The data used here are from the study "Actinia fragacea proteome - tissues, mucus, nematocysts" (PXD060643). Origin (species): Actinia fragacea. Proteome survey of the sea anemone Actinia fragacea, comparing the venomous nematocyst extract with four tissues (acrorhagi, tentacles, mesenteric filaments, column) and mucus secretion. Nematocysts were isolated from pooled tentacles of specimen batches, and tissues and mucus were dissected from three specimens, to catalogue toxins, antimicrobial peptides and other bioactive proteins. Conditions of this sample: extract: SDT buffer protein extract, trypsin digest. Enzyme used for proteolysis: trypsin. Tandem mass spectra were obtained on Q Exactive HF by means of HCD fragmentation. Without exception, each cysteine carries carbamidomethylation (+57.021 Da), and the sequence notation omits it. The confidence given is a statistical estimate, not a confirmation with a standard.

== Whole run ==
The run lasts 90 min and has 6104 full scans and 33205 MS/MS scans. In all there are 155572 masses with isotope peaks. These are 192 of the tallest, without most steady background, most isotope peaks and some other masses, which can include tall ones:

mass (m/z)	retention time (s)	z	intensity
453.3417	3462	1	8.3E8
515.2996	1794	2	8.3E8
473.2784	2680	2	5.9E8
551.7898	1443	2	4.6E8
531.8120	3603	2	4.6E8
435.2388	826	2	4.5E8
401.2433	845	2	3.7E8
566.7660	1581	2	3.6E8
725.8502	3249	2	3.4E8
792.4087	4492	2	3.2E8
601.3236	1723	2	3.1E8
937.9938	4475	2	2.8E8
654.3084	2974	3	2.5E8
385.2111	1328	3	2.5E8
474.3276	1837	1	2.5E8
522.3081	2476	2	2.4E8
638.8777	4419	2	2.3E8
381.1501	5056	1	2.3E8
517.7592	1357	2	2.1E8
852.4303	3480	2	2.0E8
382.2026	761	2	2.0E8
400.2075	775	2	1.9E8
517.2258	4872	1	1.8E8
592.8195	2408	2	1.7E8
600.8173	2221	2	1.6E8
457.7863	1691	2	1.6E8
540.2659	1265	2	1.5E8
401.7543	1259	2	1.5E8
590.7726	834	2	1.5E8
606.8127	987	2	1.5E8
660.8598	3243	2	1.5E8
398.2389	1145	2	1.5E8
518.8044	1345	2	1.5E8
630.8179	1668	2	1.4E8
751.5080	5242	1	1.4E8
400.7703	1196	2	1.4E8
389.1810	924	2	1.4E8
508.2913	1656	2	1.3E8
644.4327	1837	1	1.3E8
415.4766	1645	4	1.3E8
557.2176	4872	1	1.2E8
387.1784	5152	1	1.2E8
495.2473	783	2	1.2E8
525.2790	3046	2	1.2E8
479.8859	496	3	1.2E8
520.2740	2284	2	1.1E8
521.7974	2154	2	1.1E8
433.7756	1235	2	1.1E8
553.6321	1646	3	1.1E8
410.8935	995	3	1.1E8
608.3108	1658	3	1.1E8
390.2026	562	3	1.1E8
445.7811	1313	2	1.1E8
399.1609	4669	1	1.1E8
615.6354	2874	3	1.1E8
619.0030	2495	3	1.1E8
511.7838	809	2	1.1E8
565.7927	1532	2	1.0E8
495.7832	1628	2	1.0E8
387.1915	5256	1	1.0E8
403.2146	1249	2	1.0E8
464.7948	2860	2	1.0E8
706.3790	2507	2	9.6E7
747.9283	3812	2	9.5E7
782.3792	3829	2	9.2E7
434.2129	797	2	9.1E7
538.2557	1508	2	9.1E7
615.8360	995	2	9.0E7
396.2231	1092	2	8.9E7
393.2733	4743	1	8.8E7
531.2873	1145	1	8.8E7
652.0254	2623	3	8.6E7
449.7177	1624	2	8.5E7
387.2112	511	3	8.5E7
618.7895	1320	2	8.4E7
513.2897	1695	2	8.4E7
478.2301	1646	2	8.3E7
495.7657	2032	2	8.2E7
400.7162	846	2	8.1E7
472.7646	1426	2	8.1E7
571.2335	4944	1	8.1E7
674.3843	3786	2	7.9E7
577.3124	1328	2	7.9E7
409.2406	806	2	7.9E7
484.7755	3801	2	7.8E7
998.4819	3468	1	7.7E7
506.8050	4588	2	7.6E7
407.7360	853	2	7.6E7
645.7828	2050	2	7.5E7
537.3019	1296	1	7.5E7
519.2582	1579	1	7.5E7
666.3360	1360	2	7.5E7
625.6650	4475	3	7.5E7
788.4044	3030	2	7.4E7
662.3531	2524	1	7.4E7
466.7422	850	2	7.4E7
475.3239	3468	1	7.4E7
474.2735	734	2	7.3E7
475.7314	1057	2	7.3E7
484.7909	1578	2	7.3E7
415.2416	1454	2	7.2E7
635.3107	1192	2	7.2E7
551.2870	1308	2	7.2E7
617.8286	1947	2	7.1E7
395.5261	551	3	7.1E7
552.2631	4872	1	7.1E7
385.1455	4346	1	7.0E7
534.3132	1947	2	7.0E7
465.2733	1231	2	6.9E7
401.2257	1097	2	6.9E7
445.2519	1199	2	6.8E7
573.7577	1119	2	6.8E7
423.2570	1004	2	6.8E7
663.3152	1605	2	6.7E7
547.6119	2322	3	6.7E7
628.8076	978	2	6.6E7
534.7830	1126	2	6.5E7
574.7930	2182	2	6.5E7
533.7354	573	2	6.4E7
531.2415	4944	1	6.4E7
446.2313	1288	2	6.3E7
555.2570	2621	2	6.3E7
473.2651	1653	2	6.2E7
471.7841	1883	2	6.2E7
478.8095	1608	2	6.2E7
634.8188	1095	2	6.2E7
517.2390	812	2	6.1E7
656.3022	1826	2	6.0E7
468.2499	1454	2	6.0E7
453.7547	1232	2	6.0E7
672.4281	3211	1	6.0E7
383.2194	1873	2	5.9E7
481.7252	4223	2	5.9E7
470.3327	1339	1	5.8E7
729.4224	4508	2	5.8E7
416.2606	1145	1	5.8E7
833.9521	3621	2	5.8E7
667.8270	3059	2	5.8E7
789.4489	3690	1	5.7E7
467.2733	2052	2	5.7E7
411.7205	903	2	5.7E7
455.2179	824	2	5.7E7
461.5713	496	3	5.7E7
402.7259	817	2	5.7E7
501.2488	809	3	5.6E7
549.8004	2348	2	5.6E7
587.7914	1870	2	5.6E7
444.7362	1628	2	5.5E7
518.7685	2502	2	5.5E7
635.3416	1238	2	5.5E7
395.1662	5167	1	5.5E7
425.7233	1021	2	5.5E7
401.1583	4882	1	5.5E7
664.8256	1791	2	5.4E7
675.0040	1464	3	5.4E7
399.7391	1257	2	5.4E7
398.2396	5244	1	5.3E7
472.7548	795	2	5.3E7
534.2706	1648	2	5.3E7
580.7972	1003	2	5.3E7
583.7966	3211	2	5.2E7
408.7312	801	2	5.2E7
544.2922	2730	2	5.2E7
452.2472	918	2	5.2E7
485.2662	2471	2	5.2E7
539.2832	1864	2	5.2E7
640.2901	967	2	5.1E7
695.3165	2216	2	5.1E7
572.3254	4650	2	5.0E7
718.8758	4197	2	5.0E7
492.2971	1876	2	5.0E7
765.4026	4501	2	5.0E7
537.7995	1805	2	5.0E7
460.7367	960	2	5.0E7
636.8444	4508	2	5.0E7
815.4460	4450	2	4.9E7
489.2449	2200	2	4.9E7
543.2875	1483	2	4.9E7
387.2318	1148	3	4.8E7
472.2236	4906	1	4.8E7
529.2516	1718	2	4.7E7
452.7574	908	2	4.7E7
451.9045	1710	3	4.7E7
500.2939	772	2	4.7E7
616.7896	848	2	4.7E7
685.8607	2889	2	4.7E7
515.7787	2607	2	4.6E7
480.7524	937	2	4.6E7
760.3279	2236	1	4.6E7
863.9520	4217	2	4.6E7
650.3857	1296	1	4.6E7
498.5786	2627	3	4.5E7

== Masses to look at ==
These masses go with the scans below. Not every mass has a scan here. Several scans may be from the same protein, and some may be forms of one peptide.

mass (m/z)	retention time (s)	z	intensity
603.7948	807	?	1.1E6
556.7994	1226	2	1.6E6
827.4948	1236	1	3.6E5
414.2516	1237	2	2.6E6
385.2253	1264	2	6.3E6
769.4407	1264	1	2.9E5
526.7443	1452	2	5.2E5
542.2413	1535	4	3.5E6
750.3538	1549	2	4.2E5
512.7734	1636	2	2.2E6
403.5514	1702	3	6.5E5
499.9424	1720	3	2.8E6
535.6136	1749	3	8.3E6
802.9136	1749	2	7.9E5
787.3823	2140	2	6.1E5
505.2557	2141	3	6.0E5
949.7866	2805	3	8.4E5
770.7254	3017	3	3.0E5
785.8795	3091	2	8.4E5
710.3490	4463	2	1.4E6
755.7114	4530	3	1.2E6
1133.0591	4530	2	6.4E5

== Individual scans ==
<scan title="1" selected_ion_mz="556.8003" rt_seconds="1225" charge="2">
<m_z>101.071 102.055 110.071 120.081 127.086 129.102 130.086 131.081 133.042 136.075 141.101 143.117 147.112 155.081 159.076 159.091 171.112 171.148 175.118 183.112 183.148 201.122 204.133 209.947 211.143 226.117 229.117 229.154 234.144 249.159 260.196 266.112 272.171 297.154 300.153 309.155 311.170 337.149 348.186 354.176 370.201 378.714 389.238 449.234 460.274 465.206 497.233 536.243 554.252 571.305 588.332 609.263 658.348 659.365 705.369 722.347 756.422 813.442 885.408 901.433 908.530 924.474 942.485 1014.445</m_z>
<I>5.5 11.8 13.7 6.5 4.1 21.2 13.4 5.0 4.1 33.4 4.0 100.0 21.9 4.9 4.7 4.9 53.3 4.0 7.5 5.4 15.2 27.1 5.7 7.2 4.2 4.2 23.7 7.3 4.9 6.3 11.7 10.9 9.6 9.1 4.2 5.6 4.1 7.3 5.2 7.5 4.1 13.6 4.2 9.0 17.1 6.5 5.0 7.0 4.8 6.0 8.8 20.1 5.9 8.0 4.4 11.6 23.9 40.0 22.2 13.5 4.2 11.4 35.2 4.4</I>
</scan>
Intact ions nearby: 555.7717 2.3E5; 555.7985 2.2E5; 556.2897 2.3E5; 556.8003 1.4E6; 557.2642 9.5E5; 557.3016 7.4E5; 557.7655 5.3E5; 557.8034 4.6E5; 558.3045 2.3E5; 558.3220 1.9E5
Ions assigned: 147.11 [y1], 260.20 [y2], 389.24 [y3], 460.27 [y4], 588.33 [y5], 659.37 [y6], 756.42 [y7], 378.71 [y7^2], 813.44 [y8], 942.49 [y9], 171.11 [b2], 300.15 [b3], 129.10 [y1-18], 130.09 [y1-17], 571.31 [y5-17], 370.20 [y7-17^2], 924.47 [y9-18], 143.12 [a2], 127.09 [int(GP-28)], 155.08 [int(GP)], 201.12 [int(VE-28)], 226.12 [int(GPA)], 229.12 [int(VE)], 297.15 [int(PAQ)], 354.18 [int(GPAQ)], 497.23 [int(PAQAE)], 101.07 [imm(Q)], 102.06 [imm(E)]
Proposed peptides: {"AVEGPAQAEIK": "secure, 99%"}

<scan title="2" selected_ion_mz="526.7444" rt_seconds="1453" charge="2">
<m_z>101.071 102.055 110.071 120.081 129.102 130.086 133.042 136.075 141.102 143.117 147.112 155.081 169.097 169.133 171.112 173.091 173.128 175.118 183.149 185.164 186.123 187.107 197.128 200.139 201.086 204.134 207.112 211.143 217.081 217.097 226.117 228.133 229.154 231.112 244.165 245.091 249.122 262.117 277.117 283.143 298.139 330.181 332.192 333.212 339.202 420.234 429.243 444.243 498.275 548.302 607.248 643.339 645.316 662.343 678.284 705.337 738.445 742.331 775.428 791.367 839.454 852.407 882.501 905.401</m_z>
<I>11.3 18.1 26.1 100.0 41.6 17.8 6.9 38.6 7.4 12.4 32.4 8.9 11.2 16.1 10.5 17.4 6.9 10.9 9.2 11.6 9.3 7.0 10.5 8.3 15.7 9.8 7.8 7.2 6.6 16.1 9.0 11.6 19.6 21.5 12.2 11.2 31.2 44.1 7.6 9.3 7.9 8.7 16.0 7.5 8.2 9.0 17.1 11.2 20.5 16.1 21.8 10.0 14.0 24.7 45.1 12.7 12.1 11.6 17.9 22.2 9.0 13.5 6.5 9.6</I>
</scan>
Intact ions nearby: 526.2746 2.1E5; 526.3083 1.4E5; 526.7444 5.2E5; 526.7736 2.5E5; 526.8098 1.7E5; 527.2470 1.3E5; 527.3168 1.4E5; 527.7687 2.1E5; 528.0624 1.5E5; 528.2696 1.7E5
Ions assigned: 147.11 [y1], 204.13 [y2], 332.19 [y4], 607.25 [y6], 678.28 [y7], 791.37 [y8], 262.12 [b2], 129.10 [y1-18], 130.09 [y1-17], 186.12 [y2-18], 187.11 [y2-17], 245.09 [b2-17], 120.08 [imm(F)], 133.04 [imm(C(cam))]
Proposed peptides: {"FNIACDGAGK": "secure, 99%"}

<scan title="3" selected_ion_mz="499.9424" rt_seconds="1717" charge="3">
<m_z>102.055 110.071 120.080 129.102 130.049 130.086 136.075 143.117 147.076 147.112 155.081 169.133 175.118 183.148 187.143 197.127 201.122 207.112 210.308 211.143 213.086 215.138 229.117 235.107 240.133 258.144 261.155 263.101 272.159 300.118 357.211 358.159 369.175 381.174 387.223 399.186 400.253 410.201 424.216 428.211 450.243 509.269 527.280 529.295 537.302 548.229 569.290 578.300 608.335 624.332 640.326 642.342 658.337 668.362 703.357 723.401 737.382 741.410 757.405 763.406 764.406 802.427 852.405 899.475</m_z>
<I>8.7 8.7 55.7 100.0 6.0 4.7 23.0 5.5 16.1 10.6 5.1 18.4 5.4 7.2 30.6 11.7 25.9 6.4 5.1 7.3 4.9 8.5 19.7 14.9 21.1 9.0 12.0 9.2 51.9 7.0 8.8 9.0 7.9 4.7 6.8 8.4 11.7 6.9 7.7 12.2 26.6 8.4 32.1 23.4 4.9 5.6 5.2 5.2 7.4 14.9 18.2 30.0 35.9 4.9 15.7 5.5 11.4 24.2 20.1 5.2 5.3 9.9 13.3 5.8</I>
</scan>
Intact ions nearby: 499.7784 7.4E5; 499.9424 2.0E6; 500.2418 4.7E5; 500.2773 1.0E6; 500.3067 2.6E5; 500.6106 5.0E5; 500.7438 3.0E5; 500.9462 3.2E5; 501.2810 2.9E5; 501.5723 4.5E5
Ions assigned: 272.16 [y3], 400.25 [y4], 529.30 [y5], 658.34 [y6], 757.41 [y7], 578.30 [y11^2], 215.14 [b2], 642.34 [b6], 741.41 [b7], 640.33 [y6-18], 569.29 [y11-18^2], 197.13 [b2-18], 537.30 [b5-18], 624.33 [b6-18], 723.40 [b7-18], 187.14 [a2], 300.12 [int(PDS)], 358.16 [int(VEE)], 399.19 [int(PDSV)], 428.21 [int(KPDS)], 102.06 [imm(E)]
Proposed peptides: {"TIKPDSVVEEKPGV": "secure, 99%"}

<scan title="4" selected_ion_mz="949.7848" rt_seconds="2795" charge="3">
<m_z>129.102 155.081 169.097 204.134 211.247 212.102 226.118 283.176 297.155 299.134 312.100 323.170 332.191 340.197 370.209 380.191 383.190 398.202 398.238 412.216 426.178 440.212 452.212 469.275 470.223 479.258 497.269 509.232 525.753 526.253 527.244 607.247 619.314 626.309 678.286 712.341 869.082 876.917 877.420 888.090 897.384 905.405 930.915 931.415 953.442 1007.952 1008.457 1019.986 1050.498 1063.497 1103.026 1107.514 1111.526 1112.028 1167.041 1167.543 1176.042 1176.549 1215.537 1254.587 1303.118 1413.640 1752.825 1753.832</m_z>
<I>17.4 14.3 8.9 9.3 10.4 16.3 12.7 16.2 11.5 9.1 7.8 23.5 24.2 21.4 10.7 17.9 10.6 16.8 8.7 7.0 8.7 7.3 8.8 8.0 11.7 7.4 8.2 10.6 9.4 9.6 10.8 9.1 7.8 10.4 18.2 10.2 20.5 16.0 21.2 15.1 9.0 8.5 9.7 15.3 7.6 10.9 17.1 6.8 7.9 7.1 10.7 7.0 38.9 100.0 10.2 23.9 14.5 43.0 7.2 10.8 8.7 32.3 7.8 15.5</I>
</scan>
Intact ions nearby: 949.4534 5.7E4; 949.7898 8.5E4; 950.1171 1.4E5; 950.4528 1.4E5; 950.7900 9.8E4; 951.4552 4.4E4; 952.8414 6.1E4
Relative to scan 2, this peptide measures about 1794.86 Da heavier. Shared peaks include scan 2's y2, y4, y6 and y7.
Ions assigned: 204.13 [y2], 332.19 [y4], 607.25 [y6], 678.29 [y7], 905.41 [y9], 1215.54 [y11], 1413.64 [y13], 1752.83 [y16], 876.92 [y16^2], 1111.53 [y21^2], 1176.04 [y22^2], 398.20 [b5], 497.27 [b6], 626.31 [b7], 129.10 [y1-18], 1167.04 [y22-18^2], 1167.54 [y22-17^2], 169.10 [b2-18], 226.12 [b3-18], 323.17 [b4-18], 380.19 [b5-18], 479.26 [b6-18], 1019.99 [b20-18^2], 370.21 [a5], 469.28 [a6], 212.10 [int(GPG)], 299.13 [int(SGPG)], 340.20 [int(PNK)], 383.19 [int(PGVE)], 440.21 [int(VEPN)], 470.22 [int(PSGVE)], 877.42 [y16^2+i], 1112.03 [y21^2+i], 1753.83 [y16+i]
Proposed peptides: {"VSGPGVEPSGVEPNKPTYFNIACDGAGK": "probable, 90%"}

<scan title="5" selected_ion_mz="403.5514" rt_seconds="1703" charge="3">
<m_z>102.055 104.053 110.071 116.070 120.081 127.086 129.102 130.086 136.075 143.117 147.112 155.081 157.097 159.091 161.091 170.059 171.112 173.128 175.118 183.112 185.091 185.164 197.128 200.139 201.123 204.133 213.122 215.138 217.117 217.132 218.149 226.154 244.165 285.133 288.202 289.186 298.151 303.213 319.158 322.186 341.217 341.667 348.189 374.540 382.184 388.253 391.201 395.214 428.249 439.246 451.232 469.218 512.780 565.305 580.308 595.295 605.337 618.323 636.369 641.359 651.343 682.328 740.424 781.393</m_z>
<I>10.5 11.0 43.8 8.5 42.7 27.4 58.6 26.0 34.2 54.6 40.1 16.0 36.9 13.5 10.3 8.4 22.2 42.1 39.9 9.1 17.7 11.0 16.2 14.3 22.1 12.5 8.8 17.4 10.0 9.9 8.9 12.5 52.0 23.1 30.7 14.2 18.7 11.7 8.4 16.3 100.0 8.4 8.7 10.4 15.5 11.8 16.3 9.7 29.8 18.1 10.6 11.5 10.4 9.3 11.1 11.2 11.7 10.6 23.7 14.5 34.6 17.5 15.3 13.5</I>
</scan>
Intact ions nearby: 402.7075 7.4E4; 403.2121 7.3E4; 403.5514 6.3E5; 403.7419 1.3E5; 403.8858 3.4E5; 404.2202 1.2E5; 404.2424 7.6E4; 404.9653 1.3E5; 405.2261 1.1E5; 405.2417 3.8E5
Ions assigned: 147.11 [y1], 244.17 [y2], 341.22 [y3], 171.11 [y3^2], 428.25 [y4], 641.36 [y6], 740.42 [y7], 439.25 [y8^2], 512.78 [y9^2], 374.54 [y10^3], 185.09 [b2], 469.22 [b4], 682.33 [b6], 341.67 [b6^2], 781.39 [b7], 391.20 [b7^2], 129.10 [y1-18], 130.09 [y1-17], 226.15 [y2-18], 157.10 [a2], 285.13 [int(FH)], 382.18 [int(PFH)], 595.30 [int(PFHVN)], 110.07 [imm(H)], 120.08 [imm(F)]
Proposed peptides: {"SPFHVNVSPPK": "secure, 99%"}

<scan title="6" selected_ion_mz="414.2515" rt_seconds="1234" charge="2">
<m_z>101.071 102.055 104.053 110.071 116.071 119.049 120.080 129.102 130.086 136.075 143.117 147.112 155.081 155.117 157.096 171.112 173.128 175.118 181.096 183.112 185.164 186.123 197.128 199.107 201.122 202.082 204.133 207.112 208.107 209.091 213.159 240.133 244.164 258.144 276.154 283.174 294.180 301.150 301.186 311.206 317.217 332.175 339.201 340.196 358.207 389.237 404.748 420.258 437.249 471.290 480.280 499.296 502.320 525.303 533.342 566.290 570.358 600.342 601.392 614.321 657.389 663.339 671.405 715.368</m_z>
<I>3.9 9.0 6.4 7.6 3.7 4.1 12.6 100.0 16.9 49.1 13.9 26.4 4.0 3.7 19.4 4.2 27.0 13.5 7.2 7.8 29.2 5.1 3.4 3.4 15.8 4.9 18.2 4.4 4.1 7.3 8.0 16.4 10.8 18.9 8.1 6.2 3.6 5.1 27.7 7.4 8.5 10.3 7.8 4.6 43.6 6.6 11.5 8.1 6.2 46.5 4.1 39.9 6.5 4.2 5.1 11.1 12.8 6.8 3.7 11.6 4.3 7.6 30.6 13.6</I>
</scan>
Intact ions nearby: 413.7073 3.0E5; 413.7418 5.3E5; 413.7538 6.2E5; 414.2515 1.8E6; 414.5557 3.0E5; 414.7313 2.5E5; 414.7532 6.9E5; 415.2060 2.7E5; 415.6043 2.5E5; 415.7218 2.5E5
Ions assigned: 147.11 [y1], 204.13 [y2], 301.19 [y3], 358.21 [y4], 471.29 [y5], 570.36 [y6], 671.41 [y7], 157.10 [b2], 258.14 [b3], 130.09 [y1-17], 186.12 [y2-18], 283.17 [y3-18], 340.20 [y4-18], 240.13 [b3-18], 339.20 [b4-18], 129.10 [a2], 143.12 [int(IG-28)], 155.08 [int(GP)], 171.11 [int(IG)], 173.13 [int(VT-28)], 183.11 [int(VT-18)], 185.16 [int(VI-28)], 201.12 [int(VT)], 213.16 [int(VI)]
Proposed peptides: {"GVTVIGPGK": "secure, 99%"}

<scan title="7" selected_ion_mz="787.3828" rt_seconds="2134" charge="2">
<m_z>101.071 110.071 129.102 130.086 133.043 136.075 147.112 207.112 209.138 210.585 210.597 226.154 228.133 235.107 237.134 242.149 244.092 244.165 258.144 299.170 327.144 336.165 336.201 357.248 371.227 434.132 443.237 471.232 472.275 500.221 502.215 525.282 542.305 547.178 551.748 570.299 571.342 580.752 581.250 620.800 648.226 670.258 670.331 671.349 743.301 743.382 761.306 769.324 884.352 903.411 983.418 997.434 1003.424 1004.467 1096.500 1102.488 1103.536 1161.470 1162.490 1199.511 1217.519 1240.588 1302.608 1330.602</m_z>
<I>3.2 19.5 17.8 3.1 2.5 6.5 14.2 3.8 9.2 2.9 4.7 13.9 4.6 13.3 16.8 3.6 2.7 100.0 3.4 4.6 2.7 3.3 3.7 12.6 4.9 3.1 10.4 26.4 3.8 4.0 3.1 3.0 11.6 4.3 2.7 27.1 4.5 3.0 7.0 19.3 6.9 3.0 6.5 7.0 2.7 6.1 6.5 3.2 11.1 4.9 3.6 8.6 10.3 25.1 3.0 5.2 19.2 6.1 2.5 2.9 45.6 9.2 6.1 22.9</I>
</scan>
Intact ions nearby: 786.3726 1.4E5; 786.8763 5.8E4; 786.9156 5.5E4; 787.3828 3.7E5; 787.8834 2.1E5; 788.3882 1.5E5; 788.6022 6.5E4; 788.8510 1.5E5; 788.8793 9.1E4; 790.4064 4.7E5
Ions assigned: 147.11 [y1], 244.17 [y2], 357.25 [y3], 472.28 [y4], 571.34 [y5], 743.38 [y7], 903.41 [y8], 1004.47 [y9], 1103.54 [y10], 1240.59 [y11], 620.80 [y11^2], 670.33 [y12^2], 235.11 [b2], 471.23 [b4], 570.30 [b5], 671.35 [b6], 1003.42 [b9], 502.22 [b9^2], 1102.49 [b10], 551.75 [b10^2], 1217.52 [b11], 1330.60 [b12], 129.10 [y1-18], 130.09 [y1-17], 226.15 [y2-18], 1199.51 [b11-18], 207.11 [a2], 443.24 [a4], 542.31 [a5], 1302.61 [a12], 209.14 [int(VH-28)], 237.13 [int(VH)], 336.20 [int(VHV)], 434.13 [int(TCGD)], 110.07 [imm(H)], 133.04 [imm(C(cam))], 136.08 [imm(Y)]
Proposed peptides: {"YAVHVTCGDVDIPK": "secure, 99%"}

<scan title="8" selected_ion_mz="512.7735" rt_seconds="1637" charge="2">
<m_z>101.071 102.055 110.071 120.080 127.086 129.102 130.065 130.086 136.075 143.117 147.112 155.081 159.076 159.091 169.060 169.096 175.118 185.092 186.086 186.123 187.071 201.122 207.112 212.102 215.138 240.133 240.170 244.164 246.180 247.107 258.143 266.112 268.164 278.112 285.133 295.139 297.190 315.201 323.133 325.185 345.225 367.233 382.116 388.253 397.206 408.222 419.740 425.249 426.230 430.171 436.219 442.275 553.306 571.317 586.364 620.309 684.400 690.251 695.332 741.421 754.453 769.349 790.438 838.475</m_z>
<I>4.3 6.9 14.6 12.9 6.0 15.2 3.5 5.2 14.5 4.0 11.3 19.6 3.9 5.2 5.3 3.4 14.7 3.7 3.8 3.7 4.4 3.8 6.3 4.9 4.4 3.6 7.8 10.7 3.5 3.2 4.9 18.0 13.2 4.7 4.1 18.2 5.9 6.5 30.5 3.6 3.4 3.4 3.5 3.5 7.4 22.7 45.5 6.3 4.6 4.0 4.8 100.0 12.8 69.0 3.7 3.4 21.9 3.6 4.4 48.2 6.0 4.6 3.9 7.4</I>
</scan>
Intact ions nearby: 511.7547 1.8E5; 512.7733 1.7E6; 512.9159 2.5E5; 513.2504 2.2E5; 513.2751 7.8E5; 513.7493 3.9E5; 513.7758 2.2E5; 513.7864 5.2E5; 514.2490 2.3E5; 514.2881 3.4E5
Ions assigned: 175.12 [y1], 345.23 [y3], 442.28 [y4], 571.32 [y5], 684.40 [y6], 741.42 [y7], 838.48 [y8], 419.74 [y8^2], 187.07 [b2], 425.25 [y4-17], 553.31 [y5-18], 169.06 [b2-18], 266.11 [b3-18], 323.13 [b4-18], 436.22 [b5-18], 102.06 [a1], 159.08 [a2], 127.09 [int(GP-28)], 155.08 [int(GP)], 212.10 [int(GPG)], 268.16 [int(PGI)], 325.19 [int(GPGI)], 397.21 [int(PGIE)]
Proposed peptides: {"EGPGIEPGIR": "secure, 99%"}

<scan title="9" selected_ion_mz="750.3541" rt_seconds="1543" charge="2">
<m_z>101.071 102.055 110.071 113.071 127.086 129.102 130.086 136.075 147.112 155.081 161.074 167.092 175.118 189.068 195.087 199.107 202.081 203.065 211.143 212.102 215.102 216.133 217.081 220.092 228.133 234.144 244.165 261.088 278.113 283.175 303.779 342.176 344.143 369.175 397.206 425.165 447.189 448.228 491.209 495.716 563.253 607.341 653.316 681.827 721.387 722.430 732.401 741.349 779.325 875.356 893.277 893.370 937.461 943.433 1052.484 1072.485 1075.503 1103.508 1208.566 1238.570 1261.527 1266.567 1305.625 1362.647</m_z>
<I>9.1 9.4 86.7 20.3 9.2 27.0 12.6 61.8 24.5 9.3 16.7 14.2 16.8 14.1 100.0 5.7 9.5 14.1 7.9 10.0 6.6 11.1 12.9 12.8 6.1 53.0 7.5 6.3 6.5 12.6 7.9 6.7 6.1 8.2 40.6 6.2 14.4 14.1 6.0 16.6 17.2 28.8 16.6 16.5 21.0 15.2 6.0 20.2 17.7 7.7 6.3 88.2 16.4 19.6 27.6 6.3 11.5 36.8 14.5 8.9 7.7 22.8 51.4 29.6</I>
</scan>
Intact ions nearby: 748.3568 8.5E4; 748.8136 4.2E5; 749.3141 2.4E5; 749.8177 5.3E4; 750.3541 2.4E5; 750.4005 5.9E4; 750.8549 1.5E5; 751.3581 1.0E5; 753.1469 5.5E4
Ions assigned: 147.11 [y1], 234.14 [y2], 397.21 [y3], 607.34 [y5], 721.39 [y6], 937.46 [y8], 1052.48 [y9], 1208.57 [y11], 1305.63 [y12], 653.32 [y12^2], 1362.65 [y13], 681.83 [y13^2], 195.09 [b2], 448.23 [b5], 563.25 [b6], 779.33 [b8], 893.37 [b9], 447.19 [b9^2], 495.72 [b10^2], 1103.51 [b11], 1266.57 [b12], 129.10 [y1-18], 130.09 [y1-17], 216.13 [y2-18], 875.36 [b9-18], 167.09 [a2], 1238.57 [a12], 741.35 [precursor-18^2], 127.09 [int(GP-28)], 155.08 [int(GP)], 211.14 [int(PL)], 212.10 [int(NP)], 215.10 [int(VD)], 217.08 [int(DT)], 369.18 [int(PGVD)], 110.07 [imm(H)], 136.08 [imm(Y)]
Proposed peptides: {"HGPGVDTDNPLYSK": "secure, 99%"}

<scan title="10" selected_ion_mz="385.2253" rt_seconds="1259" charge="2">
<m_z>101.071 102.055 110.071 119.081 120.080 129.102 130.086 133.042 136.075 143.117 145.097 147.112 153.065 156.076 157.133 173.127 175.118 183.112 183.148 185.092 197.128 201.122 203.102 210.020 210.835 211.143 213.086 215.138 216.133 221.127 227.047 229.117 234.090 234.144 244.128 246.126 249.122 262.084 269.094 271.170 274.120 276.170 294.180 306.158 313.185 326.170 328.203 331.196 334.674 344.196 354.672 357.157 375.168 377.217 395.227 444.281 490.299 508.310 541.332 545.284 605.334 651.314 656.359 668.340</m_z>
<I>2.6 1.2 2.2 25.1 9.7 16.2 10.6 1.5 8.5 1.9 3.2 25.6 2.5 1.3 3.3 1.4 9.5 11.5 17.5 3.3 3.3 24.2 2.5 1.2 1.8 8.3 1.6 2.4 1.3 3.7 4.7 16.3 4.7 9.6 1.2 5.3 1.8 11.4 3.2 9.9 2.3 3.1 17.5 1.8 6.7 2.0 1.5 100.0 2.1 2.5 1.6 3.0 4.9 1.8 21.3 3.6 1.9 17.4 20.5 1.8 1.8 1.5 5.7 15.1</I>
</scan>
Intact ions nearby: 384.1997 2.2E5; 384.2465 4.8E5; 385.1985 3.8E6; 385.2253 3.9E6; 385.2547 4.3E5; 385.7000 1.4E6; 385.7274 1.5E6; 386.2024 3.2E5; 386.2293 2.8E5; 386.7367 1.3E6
Ions assigned: 147.11 [y1], 234.14 [y2], 331.20 [y3], 444.28 [y4], 541.33 [y5], 271.17 [y5^2], 656.36 [y6], 229.12 [b2], 326.17 [b3], 129.10 [y1-18], 130.09 [y1-17], 216.13 [y2-18], 313.19 [y3-18], 201.12 [a2], 183.15 [int(PI-28)], 185.09 [int(PS)], 211.14 [int(PI)], 213.09 [int(DP)], 395.23 [int(PIPS)]
Proposed peptides: {"IDPIPSK": "secure, 99%"}

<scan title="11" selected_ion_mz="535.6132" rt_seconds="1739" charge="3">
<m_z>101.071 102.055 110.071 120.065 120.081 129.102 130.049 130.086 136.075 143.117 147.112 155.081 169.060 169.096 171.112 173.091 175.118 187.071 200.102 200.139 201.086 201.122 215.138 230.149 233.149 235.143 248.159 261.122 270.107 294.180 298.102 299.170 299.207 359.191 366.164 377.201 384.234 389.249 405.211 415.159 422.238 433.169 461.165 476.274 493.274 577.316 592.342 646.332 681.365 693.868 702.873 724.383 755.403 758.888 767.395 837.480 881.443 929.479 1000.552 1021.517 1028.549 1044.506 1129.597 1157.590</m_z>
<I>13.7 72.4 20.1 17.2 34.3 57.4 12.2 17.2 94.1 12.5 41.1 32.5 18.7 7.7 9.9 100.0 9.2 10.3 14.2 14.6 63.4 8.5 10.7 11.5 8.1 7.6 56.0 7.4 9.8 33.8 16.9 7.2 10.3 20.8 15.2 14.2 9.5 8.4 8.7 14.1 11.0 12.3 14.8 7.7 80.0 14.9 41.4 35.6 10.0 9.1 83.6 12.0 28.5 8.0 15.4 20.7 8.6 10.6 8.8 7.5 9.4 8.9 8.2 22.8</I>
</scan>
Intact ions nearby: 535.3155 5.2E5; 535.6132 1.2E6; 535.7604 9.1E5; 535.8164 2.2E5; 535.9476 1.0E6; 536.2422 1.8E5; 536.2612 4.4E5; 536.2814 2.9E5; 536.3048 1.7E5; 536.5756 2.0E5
Ions assigned: 147.11 [y1], 248.16 [y2], 377.20 [y3], 476.27 [y4], 577.32 [y5], 724.38 [y6], 1021.52 [y9], 646.33 [y11^2], 702.87 [y12^2], 767.40 [y13^2], 201.09 [b2], 681.37 [b6], 881.44 [b8], 129.10 [y1-18], 130.09 [y1-17], 230.15 [y2-18], 359.19 [y3-18], 693.87 [y12-18^2], 758.89 [y13-17^2], 173.09 [a2], 384.23 [int(INR)], 102.06 [imm(E)], 120.08 [imm(F)]
Proposed peptides: {"AEINRPAEFTVETK": "secure, 99%"}
Likely interfering peptide: EGEYVAQFK, charge 2, m/z 535.76; its peaks: 187.07 [b2], 294.18 [y2], 422.24 [y3], 493.27 [y4], 592.34 [y5], 755.40 [y6]

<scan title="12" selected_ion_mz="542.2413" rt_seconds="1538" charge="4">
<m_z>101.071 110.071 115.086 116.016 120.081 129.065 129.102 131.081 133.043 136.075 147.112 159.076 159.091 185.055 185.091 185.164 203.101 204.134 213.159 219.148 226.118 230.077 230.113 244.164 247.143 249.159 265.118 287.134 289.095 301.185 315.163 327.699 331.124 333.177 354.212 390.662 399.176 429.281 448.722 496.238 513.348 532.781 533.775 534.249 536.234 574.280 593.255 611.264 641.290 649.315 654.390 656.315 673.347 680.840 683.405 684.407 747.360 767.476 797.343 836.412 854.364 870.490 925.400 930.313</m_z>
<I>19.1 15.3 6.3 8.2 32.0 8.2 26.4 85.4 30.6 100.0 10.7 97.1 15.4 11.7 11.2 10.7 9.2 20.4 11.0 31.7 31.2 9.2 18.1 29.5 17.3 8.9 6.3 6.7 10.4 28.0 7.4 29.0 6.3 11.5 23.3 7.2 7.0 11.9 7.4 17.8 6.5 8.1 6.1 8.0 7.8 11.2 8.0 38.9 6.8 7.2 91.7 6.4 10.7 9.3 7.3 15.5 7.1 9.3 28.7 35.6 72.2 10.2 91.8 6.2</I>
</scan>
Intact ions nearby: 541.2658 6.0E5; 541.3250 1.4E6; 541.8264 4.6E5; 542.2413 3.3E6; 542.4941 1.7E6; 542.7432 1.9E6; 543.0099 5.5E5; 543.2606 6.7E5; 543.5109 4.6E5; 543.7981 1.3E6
Ions assigned: 147.11 [y1], 204.13 [y2], 301.19 [y3], 429.28 [y4], 654.39 [y6], 327.70 [y6^2], 767.48 [y7], 230.08 [b2], 129.10 [y1-18], 930.31 [b8-18], 354.21 [int(PQK)], 101.07 [imm(Q)], 110.07 [imm(H)], 133.04 [imm(C(cam))], 136.08 [imm(Y)]
Proposed peptides: {"DNDDHTYSCQYLPQKPGK": "probable, 90%"}

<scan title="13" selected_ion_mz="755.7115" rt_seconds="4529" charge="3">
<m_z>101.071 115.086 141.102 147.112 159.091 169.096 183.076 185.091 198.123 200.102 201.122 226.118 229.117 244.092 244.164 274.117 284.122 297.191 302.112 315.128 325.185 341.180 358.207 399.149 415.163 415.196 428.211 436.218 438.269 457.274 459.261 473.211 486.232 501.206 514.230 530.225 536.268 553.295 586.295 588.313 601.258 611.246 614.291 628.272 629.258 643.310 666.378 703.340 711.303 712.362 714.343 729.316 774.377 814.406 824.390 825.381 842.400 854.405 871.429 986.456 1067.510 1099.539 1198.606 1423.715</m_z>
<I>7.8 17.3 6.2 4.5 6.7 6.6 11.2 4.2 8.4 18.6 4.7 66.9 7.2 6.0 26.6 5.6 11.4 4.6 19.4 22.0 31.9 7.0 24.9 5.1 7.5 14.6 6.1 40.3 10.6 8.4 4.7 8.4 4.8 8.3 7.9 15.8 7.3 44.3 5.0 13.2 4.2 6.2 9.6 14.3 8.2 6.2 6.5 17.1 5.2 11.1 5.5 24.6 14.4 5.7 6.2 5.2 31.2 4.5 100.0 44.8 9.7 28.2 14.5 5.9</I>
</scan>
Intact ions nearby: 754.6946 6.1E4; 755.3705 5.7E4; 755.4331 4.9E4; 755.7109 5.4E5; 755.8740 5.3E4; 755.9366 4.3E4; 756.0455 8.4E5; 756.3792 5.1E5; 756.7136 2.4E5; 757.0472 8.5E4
Ions assigned: 147.11 [y1], 244.16 [y2], 358.21 [y3], 457.27 [y4], 588.31 [y5], 703.34 [y6], 774.38 [y7], 871.43 [y8], 436.22 [y8^2], 986.46 [y9], 1099.54 [y10], 1198.61 [y11], 1423.72 [y13], 712.36 [y13^2], 200.10 [b2], 315.13 [b3], 501.21 [b4], 614.29 [b5], 729.32 [b6], 842.40 [b7], 1067.51 [b9], 341.18 [y3-17], 854.41 [y8-17], 183.08 [b2-17], 711.30 [b6-18], 824.39 [b7-18], 473.21 [a4], 586.30 [a5], 814.41 [a7], 141.10 [int(PA-28)], 169.10 [int(PA)], 198.12 [int(PQ-28)], 201.12 [int(LD-28)], 226.12 [int(PQ)], 229.12 [int(LD)], 244.09 [int(QD)], 274.12 [int(DW-28)], 284.12 [int(DPA)], 302.11 [int(DW)], 325.19 [int(PQV)], 399.15 [int(DPAD)], 415.16 [int(PADM)], 415.20 [int(DWL)], 438.27 [int(IPQV)], 514.23 [int(PADMV)], 530.23 [int(DWLD)], 553.30 [int(PQVLD)], 628.27 [int(PADMVN)], 101.07 [imm(Q)], 159.09 [imm(W)]
Proposed peptides: {"AQDWLDIPQVLDPADMVNPK": "secure, 99%"}

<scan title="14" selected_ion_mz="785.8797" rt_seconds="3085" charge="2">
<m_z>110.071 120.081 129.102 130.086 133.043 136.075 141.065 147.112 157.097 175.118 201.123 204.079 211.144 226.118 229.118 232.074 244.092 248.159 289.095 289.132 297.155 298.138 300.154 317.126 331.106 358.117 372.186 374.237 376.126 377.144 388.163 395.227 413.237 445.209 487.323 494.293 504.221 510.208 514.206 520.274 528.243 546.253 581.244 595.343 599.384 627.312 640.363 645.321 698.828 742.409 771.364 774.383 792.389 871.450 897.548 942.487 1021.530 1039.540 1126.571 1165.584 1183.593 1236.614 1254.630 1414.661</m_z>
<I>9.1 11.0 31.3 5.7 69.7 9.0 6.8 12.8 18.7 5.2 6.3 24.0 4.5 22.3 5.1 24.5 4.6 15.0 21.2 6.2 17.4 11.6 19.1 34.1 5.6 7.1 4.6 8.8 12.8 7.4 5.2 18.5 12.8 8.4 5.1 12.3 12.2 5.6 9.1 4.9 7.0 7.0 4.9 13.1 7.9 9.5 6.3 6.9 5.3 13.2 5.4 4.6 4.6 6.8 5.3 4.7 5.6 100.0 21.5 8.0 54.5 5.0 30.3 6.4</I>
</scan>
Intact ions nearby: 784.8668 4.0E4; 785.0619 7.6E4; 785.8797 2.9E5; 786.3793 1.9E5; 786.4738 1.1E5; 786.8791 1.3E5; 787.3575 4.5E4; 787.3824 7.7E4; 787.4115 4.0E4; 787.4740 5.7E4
Ions assigned: 147.11 [y1], 248.16 [y2], 395.23 [y3], 494.29 [y4], 595.34 [y5], 742.41 [y6], 871.45 [y7], 942.49 [y8], 1039.54 [y9], 520.27 [y9^2], 1126.57 [y10], 1183.59 [y11], 1254.63 [y12], 1414.66 [y13], 157.10 [b2], 317.13 [b3], 388.16 [b4], 130.09 [y1-17], 1021.53 [y9-18], 1165.58 [y11-18], 1236.61 [y12-18], 698.83 [y13-18^2], 514.21 [b6-18], 129.10 [a2], 289.13 [a3], 201.12 [int(TV)], 204.08 [int(CA-28)], 232.07 [int(CA)], 289.10 [int(CAG)], 298.14 [int(PAE)], 376.13 [int(CAGS)], 445.21 [int(PAEF)], 546.25 [int(PAEFT)], 645.32 [int(PAEFTV)], 120.08 [imm(F)], 133.04 [imm(C(cam))]
Proposed peptides: {"GVCAGSPAEFTVFTK": "secure, 99%"}

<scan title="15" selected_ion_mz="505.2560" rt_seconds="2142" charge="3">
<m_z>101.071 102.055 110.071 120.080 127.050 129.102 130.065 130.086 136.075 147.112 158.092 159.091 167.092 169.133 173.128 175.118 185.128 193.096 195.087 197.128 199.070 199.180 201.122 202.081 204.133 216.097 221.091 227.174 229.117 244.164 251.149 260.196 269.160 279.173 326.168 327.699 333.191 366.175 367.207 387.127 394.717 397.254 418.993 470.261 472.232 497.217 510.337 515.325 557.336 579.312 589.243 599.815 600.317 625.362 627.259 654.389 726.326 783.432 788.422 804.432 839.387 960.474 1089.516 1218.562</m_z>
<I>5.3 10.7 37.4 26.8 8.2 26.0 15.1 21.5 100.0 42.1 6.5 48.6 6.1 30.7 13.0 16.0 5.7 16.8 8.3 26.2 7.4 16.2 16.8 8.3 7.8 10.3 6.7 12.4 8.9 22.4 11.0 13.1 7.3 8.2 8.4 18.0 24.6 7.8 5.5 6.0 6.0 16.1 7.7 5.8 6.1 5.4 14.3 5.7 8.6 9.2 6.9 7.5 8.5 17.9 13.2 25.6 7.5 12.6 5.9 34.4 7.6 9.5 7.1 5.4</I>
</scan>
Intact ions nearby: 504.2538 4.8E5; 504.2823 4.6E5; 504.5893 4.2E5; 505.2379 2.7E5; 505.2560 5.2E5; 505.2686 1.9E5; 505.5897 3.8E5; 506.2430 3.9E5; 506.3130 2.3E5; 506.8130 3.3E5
Ions assigned: 147.11 [y1], 260.20 [y2], 397.25 [y3], 510.34 [y4], 625.36 [y5], 788.42 [y6], 394.72 [y6^2], 960.47 [y8], 1089.52 [y9], 1218.56 [y10], 197.13 [b2], 726.33 [b7], 129.10 [y1-18], 130.09 [y1-17], 472.23 [y8-17^2], 169.13 [a2], 326.17 [int(PVE)], 366.18 [int(DIH)], 627.26 [int(PVEEGD)], 102.06 [imm(E)], 110.07 [imm(H)], 136.08 [imm(Y)]
Proposed peptides: {"VPVEEGDYDIHIK": "secure, 99%"}

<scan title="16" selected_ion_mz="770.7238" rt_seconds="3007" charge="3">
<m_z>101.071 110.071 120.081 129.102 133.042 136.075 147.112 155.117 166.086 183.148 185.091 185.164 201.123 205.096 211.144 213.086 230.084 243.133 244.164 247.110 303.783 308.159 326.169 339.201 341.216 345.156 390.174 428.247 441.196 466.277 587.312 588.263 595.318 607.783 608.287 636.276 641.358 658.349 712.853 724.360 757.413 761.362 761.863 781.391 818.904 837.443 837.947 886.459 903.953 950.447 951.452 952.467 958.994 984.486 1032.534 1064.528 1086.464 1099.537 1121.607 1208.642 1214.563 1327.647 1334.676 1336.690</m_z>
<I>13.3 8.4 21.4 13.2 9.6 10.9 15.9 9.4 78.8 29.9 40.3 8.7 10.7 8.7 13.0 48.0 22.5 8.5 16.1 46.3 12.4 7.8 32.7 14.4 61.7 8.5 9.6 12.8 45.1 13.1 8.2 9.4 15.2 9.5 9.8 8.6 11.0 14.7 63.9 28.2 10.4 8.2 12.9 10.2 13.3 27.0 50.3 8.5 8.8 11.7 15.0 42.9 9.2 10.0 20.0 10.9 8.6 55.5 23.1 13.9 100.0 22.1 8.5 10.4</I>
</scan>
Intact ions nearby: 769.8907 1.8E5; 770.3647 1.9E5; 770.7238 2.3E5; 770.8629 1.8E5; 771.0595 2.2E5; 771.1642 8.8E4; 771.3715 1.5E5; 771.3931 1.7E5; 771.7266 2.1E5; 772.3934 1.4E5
Compared with scan 5, this peptide measures about 1101.52 Da heavier. Shared peaks include that scan's y1, y2, y3, y4 and y6.
Ions assigned: 147.11 [y1], 244.16 [y2], 341.22 [y3], 428.25 [y4], 641.36 [y6], 1121.61 [y10], 1208.64 [y11], 1336.69 [y12], 837.95 [y15^2], 958.99 [y18^2], 1032.53 [y19^2], 247.11 [b2], 636.28 [b6], 129.10 [y1-18], 724.36 [y13-17^2], 608.29 [a6], 339.20 [int(QPI)], 390.17 [int(FGGQ)], 101.07 [imm(Q)], 110.07 [imm(H)], 120.08 [imm(F)]
Proposed peptides: {"VM(+15.99)FGGQPIQQSPFHVNVSPPK": "secure, 99%"}

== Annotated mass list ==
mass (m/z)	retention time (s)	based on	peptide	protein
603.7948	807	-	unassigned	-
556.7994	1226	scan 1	AVEGPAQAEIK	Filamin-A-like (A0A6P8IWE9)
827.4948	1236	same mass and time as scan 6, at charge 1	GVTVIGPGK	Filamin-A-like (A0A6P8IWE9)
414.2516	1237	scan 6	GVTVIGPGK	Filamin-A-like (A0A6P8IWE9)
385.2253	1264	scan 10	IDPIPSK	Filamin-A-like (A0A6P8IWE9)
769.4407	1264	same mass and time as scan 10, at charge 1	IDPIPSK	Filamin-A-like (A0A6P8IWE9)
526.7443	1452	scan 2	FNIACDGAGK	Filamin-A-like (A0A6P8IWE9)
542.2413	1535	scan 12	DNDDHTYSCQYLPQKPGK	Filamin-A-like (A0A6P8IWE9)
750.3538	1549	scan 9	HGPGVDTDNPLYSK	Filamin-A-like (A0A6P8IWE9)
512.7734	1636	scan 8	EGPGIEPGIR	Filamin-A-like (A0A6P8IWE9)
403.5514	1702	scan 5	SPFHVNVSPPK	Filamin-A-like (A0A6P8IWE9)
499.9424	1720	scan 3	TIKPDSVVEEKPGV	Filamin-A-like (A0A6P8IWE9)
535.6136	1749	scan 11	AEINRPAEFTVETK	Filamin-A-like (A0A6P8IWE9)
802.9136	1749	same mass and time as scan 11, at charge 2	AEINRPAEFTVETK	Filamin-A-like (A0A6P8IWE9)
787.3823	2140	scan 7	YAVHVTCGDVDIPK	Filamin-A-like (A0A6P8IWE9)
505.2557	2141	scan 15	VPVEEGDYDIHIK	Filamin-A-like (A0A6P8IWE9)
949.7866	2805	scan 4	VSGPGVEPSGVEPNKPTYFNIACDGAGK	Filamin-A-like (A0A6P8IWE9)
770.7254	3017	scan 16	VM(+15.99)FGGQPIQQSPFHVNVSPPK	Filamin-A-like (A0A6P8IWE9)
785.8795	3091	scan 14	GVCAGSPAEFTVFTK	Filamin-A-like (A0A6P8IWE9)
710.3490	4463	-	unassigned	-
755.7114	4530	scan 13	AQDWLDIPQVLDPADMVNPK	Filamin-A-like (A0A6P8IWE9)
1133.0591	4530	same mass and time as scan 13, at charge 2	AQDWLDIPQVLDPADMVNPK	Filamin-A-like (A0A6P8IWE9)

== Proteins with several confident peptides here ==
- Scans 1, 2, 3, 4, 5, 6, 7, 8, 9, 10, 11, 12, 13, 14, 15 and 16: 16 peptides of Filamin-A-like (LOC116305872, A0A6P8IWE9, Actinia tenebrosa). These scans cover residues 216-235, 302-310, 319-336, 439-466, 596-606, 627-640, 667-681, 848-857, 943-970, 1146-1159, 1193-1205, 1232-1245 and 1273-1286 of its 2923 residues.